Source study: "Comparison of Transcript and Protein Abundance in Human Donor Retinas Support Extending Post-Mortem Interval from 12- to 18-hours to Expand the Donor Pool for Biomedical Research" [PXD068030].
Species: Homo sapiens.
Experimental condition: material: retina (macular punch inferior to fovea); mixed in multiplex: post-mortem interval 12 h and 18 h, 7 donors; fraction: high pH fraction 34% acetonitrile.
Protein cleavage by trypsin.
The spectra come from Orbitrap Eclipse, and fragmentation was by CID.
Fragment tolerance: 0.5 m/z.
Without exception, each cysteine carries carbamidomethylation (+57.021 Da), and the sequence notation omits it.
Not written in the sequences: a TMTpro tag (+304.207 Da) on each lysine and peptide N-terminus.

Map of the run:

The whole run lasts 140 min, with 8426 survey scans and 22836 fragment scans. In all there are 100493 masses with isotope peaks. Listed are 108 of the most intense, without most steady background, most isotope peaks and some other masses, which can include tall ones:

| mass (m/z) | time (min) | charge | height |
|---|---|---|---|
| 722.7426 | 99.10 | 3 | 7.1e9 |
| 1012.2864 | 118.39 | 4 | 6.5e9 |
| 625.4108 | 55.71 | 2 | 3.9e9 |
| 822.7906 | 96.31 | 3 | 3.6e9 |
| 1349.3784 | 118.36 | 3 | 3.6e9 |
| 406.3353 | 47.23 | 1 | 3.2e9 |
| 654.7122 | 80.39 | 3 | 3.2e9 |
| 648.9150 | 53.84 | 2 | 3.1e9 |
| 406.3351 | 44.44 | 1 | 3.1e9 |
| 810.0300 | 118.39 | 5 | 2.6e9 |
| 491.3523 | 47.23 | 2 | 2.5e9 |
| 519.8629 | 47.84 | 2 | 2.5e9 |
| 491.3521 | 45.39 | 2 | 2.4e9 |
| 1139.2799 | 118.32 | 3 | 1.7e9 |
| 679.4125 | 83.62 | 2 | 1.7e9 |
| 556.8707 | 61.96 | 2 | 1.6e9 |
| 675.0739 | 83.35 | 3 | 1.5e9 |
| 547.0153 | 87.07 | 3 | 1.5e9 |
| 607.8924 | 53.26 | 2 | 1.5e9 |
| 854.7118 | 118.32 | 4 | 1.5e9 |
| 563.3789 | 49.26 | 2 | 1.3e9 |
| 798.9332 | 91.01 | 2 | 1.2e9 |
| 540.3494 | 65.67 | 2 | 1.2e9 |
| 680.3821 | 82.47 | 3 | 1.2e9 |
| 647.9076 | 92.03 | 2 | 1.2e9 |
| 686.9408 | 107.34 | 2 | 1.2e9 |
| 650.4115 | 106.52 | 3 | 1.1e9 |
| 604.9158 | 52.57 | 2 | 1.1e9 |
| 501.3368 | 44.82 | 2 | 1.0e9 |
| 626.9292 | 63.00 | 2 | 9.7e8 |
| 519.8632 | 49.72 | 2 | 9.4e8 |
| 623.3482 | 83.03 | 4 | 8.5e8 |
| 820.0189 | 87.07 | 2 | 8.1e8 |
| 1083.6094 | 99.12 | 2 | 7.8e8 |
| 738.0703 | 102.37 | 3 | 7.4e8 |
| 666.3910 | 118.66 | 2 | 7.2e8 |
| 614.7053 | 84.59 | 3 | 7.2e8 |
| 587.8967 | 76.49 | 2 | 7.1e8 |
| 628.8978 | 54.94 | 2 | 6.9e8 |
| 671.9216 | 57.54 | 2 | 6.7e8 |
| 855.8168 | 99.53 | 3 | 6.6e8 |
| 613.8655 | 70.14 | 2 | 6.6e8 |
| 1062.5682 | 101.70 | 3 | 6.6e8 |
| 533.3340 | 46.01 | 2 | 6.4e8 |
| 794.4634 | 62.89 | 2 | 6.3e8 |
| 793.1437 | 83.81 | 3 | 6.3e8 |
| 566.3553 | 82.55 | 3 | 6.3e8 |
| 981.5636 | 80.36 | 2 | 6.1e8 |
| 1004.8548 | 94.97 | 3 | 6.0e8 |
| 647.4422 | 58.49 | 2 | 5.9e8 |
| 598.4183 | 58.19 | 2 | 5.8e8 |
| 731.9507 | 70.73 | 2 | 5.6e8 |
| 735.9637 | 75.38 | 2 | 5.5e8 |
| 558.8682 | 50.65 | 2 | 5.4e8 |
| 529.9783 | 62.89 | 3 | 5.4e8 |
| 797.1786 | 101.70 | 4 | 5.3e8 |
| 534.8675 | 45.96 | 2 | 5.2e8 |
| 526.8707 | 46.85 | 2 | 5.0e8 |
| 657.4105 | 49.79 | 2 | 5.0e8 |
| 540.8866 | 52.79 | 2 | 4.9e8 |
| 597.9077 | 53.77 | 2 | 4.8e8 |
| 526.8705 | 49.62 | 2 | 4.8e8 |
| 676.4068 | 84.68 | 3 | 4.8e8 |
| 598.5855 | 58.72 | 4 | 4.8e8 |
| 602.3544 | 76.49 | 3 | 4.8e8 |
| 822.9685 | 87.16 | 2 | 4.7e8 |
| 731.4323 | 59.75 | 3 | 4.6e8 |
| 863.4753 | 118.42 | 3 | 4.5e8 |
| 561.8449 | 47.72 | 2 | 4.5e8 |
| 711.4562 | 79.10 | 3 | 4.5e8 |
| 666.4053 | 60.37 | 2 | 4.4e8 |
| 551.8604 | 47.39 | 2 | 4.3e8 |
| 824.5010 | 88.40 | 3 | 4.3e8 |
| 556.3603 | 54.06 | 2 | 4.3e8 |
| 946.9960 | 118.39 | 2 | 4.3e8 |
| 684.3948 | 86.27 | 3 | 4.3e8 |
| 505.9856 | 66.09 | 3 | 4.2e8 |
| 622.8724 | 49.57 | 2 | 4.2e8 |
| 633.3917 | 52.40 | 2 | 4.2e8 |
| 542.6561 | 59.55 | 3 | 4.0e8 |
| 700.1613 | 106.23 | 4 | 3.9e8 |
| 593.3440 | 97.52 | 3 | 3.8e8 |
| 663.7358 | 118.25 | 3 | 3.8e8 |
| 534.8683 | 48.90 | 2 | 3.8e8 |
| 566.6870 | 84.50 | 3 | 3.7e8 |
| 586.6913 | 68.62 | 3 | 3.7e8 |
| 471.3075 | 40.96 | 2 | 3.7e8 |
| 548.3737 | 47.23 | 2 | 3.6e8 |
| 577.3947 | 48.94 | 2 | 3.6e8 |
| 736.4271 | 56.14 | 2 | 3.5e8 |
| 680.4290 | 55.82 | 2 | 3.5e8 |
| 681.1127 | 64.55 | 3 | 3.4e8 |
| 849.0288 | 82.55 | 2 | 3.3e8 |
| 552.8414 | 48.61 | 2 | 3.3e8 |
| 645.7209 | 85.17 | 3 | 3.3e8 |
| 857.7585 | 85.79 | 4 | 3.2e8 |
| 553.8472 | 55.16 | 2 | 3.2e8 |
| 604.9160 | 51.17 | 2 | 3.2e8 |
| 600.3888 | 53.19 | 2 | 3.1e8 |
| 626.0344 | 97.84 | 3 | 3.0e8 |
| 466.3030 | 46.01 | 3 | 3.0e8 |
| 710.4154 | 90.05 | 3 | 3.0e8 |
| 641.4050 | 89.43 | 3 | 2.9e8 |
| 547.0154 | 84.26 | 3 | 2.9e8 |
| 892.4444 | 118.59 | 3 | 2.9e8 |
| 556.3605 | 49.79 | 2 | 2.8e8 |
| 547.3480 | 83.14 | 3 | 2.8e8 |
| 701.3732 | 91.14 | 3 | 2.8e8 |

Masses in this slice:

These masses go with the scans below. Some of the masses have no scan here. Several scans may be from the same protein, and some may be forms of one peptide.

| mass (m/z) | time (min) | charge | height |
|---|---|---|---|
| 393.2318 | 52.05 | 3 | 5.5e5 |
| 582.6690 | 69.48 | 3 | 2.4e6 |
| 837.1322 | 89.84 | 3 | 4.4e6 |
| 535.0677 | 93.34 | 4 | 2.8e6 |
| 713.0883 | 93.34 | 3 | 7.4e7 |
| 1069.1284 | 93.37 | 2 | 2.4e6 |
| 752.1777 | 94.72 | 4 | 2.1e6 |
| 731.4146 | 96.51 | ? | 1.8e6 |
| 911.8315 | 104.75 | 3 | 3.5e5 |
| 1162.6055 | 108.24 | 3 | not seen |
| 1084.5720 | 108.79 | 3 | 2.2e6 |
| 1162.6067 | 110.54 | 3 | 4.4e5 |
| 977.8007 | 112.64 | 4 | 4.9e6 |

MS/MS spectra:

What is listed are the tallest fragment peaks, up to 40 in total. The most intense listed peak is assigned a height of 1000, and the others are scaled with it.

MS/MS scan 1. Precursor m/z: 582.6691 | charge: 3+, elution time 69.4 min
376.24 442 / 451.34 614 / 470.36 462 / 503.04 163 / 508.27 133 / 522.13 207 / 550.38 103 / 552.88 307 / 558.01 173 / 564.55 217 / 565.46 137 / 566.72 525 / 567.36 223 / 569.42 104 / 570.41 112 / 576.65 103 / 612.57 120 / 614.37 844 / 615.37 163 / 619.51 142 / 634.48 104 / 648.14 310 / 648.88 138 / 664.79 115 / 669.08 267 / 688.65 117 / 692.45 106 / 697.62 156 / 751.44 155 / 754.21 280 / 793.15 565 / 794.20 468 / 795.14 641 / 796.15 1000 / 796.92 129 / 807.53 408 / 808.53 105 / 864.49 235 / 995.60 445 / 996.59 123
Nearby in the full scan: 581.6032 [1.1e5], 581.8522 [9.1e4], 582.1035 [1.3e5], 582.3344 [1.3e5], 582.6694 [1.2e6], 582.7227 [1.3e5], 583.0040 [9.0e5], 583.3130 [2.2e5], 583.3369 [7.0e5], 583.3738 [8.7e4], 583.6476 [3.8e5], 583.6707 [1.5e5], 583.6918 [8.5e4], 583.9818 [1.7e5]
Ranking: {"LFLEGMHYK": 0.99}
Source protein: Rab5 GDP/GTP exchange factor (RABGEF1, Q9UJ41)
Assignments:
  376.24 y3^2
  451.34 y1
  470.36 y5^2
  558.01 b7-H2O^2
  566.72 b7^2
  576.65 precursor-H2O^3
  614.37 y2
  615.37 y2 13C
  648.14 b8^2
  664.79 y8^2
  751.44 y3
  807.53 b4
  808.53 b4 13C
  864.49 b5
  995.60 b6
  996.59 b6 13C

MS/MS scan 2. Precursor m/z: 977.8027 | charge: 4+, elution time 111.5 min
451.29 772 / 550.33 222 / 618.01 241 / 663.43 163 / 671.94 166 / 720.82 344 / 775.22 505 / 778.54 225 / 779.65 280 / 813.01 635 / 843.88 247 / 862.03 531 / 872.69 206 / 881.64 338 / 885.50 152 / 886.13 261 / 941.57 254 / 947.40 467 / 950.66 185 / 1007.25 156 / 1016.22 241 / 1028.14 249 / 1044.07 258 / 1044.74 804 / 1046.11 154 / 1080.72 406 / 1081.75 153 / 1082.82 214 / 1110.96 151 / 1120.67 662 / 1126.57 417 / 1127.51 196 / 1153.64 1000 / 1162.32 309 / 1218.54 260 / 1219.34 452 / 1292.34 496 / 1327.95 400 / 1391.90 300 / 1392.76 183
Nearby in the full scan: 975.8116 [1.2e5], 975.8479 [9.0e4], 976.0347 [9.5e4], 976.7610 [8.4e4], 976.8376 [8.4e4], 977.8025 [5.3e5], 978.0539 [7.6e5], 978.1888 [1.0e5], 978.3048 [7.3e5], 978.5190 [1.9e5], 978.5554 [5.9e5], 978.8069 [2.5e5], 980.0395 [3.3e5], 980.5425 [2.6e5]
Ranking: {"KIPDATPLLDASSLEYLFAQGQYDLVK": 0.99}
Source protein: Tyrosine-protein kinase JAK1 (JAK1, P23458)
Assignments:
  451.29 y1
  550.33 y2
  618.01 b6^2
  663.43 y3
  778.54 y4
  779.65 b9^2
  872.69 b11^2
  941.57 y5
  950.66 b13-H2O^2
  1007.25 b14-H2O^2
  1016.22 b14^2
  1080.72 b15^2
  1126.57 y7
  1127.51 y7 13C
  1162.32 b16^2
  1218.54 b17^2
  1292.34 b18^2
  1327.95 b19^2
  1391.90 b20^2

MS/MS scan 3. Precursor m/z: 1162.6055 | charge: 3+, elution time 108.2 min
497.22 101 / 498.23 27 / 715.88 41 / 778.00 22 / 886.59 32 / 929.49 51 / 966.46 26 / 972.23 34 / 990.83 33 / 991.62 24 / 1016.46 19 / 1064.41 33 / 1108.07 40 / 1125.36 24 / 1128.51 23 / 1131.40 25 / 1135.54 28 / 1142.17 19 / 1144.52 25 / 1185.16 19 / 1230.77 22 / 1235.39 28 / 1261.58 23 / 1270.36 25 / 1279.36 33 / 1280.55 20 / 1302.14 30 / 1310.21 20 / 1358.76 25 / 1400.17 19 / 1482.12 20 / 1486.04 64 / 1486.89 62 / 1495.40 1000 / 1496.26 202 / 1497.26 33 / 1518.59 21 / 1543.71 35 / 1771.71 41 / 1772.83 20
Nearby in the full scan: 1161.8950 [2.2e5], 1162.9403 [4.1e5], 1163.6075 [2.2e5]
Ranking: {"MFM(ox)SELSGNIIDICPVGALTSKPYAF": 0.45, "M(ox)FMSELSGNIIDICPVGALTSKPYAF": 0.40}
The fragments leave the site open.
Source protein: NADH-ubiquinone oxidoreductase 75 kDa subunit, mitochondrial (NDUFS1, P28331)
Assignments (best match):
  497.22 y4
  498.23 y4 13C
  778.00 y12^2
  886.59 b13^2
  929.49 y5
  966.46 b14^2
  972.23 y15^2
  1016.46 y6
  1064.41 b16^2
  1230.77 y8
  1279.36 b21^2
  1358.76 y10
  1495.40 b22^2
  1543.71 b11
  1771.71 b13
  1772.83 b13 13C

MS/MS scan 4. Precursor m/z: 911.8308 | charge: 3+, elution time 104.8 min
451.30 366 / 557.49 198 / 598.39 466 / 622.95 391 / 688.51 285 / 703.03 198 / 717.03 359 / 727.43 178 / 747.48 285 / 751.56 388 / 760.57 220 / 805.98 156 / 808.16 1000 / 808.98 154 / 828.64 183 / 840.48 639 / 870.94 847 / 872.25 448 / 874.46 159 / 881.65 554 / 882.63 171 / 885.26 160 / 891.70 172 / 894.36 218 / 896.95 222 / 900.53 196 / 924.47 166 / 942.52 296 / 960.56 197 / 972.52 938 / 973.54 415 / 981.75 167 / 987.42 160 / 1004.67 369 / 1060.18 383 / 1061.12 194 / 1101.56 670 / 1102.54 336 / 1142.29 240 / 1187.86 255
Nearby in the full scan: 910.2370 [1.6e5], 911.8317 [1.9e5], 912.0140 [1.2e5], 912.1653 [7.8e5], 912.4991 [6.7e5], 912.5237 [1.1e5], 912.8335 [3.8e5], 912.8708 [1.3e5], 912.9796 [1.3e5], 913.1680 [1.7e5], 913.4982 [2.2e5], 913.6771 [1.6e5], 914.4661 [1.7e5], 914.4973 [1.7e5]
Ranking: {"PASSNLLSGLMGSLEPTTSLLGQR": 0.60}
Source protein: Eukaryotic translation initiation factor 4E transporter (EIF4ENIF1, Q9NRA8), if the peptide is right
Assignments:
  688.51 b11^2
  717.03 b12^2
  751.56 b13-H2O^2
  760.57 b13^2
  808.16 b14-H2O^2
  874.46 b6
  881.65 b15^2
  972.52 y9
  973.54 y9 13C
  987.42 y19^2 or b7
  1101.56 y10
  1102.54 y10 13C
  1187.86 b21^2

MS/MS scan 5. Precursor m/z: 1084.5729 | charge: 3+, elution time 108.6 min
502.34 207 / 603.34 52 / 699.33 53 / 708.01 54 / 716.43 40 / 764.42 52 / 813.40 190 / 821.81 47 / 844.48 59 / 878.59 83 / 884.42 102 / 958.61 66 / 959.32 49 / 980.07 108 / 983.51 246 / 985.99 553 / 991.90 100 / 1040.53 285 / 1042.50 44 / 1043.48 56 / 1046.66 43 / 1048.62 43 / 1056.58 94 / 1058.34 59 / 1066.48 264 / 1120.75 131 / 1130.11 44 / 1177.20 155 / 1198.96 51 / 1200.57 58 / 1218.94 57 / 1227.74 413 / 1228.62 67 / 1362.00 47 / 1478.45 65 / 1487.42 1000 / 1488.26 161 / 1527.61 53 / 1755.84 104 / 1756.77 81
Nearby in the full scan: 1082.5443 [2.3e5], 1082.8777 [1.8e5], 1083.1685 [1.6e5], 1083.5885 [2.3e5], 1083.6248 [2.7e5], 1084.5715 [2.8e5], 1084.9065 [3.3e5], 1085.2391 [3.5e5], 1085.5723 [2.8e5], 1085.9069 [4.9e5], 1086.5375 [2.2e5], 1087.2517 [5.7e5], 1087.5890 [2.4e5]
Ranking: {"MFMSELSGNIIDICPVGALTSKPY": 0.60}
Source protein: NADH-ubiquinone oxidoreductase 75 kDa subunit, mitochondrial (NDUFS1, P28331), if the peptide is right
Assignments:
  708.01 b10^2
  764.42 b11^2
  813.40 b12-H2O^2 or b12-NH3^2
  821.81 b12^2
  878.59 b13^2
  958.61 b14^2
  1043.48 b6
  1056.58 b16^2
  1066.48 y7-NH3
  1120.75 b18^2
  1177.20 b19^2
  1227.74 b20^2
  1478.45 b22-H2O^2
  1487.42 b22^2
  1755.84 b13
  1756.77 b13 13C

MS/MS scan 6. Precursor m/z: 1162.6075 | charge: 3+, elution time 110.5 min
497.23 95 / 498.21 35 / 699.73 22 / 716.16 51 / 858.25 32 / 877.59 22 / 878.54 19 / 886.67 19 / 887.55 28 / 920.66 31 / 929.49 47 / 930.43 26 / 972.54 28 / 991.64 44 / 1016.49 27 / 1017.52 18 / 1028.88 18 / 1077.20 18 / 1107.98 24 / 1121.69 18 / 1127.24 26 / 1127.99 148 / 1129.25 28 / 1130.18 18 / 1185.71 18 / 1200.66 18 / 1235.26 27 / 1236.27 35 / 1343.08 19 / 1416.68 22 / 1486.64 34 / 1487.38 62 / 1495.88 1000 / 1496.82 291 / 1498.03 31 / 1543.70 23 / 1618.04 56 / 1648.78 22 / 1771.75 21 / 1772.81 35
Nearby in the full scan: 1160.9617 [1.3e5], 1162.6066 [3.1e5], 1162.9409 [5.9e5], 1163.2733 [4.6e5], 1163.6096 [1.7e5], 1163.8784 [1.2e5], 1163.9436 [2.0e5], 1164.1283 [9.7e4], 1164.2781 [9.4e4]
Ranking: {"M(ox)FMSELSGNIIDICPVGALTSKPYAF": 0.30, "MFM(ox)SELSGNIIDICPVGALTSKPYAF": 0.30}
The fragments leave the site open.
Source protein: NADH-ubiquinone oxidoreductase 75 kDa subunit, mitochondrial (NDUFS1, P28331), if the peptide is right
Assignments (best match):
  497.23 y4
  498.21 y4 13C
  858.25 y13^2
  877.59 b13-H2O^2
  929.49 y5
  930.43 y5 13C
  1016.49 y6
  1017.52 y6 13C
  1543.70 b11
  1771.75 b13

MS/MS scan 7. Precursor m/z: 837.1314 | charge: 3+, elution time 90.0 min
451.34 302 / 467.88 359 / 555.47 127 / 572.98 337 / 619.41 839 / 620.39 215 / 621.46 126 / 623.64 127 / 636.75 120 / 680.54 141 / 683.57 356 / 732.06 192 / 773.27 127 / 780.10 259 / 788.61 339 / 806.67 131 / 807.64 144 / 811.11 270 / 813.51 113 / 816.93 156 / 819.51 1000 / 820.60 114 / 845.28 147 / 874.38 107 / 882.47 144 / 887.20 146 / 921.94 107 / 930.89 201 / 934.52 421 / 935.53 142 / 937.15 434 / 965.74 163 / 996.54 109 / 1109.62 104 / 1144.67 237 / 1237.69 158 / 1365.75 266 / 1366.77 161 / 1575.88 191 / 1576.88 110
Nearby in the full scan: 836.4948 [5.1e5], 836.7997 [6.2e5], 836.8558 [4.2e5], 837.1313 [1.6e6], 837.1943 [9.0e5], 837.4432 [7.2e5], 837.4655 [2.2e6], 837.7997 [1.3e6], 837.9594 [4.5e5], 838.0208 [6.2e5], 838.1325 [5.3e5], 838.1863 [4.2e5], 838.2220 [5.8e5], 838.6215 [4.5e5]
Ranking: {"WFGSDVLQQPLPSMPAK": 0.99}
Source protein: Eukaryotic translation initiation factor 4E transporter (EIF4ENIF1, Q9NRA8)
Assignments:
  451.34 y1
  467.88 y6^2
  555.47 b7^2
  572.98 y8^2
  619.41 y3
  636.75 y9^2
  683.57 b9^2
  732.06 b10^2
  788.61 b11^2
  819.51 y5-H2O
  820.60 y5-H2O 13C
  934.52 y6
  935.53 y6 13C
  996.54 b6
  1109.62 b7
  1144.67 y8
  1237.69 b8
  1365.75 b9
  1366.77 b9 13C
  1575.88 b11
  1576.88 b11 13C

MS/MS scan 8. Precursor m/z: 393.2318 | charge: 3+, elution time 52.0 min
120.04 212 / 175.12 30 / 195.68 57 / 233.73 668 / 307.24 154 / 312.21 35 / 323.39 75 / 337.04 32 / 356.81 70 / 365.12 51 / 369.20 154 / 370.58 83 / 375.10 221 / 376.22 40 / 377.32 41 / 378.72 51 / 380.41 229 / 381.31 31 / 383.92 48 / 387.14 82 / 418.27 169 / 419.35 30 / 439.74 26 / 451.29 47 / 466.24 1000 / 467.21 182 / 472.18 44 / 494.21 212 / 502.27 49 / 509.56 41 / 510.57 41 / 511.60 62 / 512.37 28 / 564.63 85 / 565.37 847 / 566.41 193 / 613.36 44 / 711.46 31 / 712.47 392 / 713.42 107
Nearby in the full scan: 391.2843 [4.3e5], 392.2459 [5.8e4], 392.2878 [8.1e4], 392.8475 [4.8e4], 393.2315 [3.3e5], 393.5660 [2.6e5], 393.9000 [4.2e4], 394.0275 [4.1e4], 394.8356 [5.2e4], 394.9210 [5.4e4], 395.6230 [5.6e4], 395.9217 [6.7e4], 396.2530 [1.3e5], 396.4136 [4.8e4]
Ranking: {"IFFPGHR": 0.99}
Source protein: Plexin-B1 (PLXNB1, O43157)
Assignments:
  120.04 imm F
  175.12 y1
  233.73 y4^2
  307.24 y5^2
  312.21 y2
  369.20 y3
  387.14 precursor-H2O^3
  418.27 b1
  419.35 b1 13C
  466.24 y4
  467.21 y4 13C
  502.27 b6^2
  565.37 b2
  566.41 b2 13C
  613.36 y5
  712.47 b3
  713.42 b3 13C

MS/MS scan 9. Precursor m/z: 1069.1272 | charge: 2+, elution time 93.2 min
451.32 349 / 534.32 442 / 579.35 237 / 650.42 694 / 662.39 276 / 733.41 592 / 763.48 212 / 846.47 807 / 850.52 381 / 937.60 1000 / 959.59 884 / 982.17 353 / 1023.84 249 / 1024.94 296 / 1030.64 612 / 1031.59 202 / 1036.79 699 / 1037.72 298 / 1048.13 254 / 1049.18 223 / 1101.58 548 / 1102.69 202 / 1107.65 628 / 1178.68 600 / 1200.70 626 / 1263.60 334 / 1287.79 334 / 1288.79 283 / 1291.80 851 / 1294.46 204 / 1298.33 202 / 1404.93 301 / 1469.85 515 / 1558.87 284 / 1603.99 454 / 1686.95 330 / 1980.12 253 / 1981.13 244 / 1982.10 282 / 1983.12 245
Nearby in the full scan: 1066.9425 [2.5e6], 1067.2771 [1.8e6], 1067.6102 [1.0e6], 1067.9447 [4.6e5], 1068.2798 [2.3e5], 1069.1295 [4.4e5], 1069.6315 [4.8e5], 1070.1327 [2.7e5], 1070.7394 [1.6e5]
Ranking: {"NDGAAILAAVSSIAQK": 0.99}
Source protein: NADH-ubiquinone oxidoreductase 75 kDa subunit, mitochondrial (NDUFS1, P28331)
Assignments:
  451.32 y1
  534.32 b2
  579.35 y2
  650.42 y3
  662.39 b4
  733.41 b5
  763.48 y4
  846.47 b6
  850.52 y5
  937.60 y6
  959.59 b7
  1030.64 b8
  1031.59 b8 13C
  1036.79 y7
  1037.72 y7 13C
  1101.58 b9
  1102.69 b9 13C
  1107.65 y8
  1178.68 y9
  1200.70 b10
  1287.79 b11
  1288.79 b11 13C
  1291.80 y10
  1404.93 y11
  1469.85 b13-H2O
  1558.87 b14
  1603.99 y14
  1686.95 b15

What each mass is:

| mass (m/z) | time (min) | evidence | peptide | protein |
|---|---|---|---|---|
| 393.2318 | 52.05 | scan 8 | IFFPGHR | PLXNB1 |
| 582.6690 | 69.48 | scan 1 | LFLEGMHYK | RABGEF1 |
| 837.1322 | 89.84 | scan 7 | WFGSDVLQQPLPSMPAK | EIF4ENIF1 |
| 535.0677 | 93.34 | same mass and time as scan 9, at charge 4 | NDGAAILAAVSSIAQK | NDUFS1 |
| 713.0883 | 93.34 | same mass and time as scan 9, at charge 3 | NDGAAILAAVSSIAQK | NDUFS1 |
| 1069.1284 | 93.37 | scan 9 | NDGAAILAAVSSIAQK | NDUFS1 |
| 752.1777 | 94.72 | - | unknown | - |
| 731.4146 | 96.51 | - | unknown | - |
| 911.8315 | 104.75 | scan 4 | PASSNLLSGLMGSLEPTTSLLGQR (uncertain) | EIF4ENIF1, if the peptide is right |
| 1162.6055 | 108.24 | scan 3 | MFM(ox)SELSGNIIDICPVGALTSKPYAF (site uncertain) | NDUFS1 |
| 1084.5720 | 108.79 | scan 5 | MFMSELSGNIIDICPVGALTSKPY (uncertain) | NDUFS1, if the peptide is right |
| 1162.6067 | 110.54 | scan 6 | M(ox)FMSELSGNIIDICPVGALTSKPYAF (only a guess) | NDUFS1, if the peptide is right |
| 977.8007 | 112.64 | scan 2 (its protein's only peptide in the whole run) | KIPDATPLLDASSLEYLFAQGQYDLVK | JAK1 (rests on one peptide) |

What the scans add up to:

- Scans 3 and 9: 2 peptides of NADH-ubiquinone oxidoreductase 75 kDa subunit, mitochondrial (NDUFS1, P28331). These scans cover residues 213-238 and 484-499 of its 727 residues. Scans 5 and 6 may belong here too.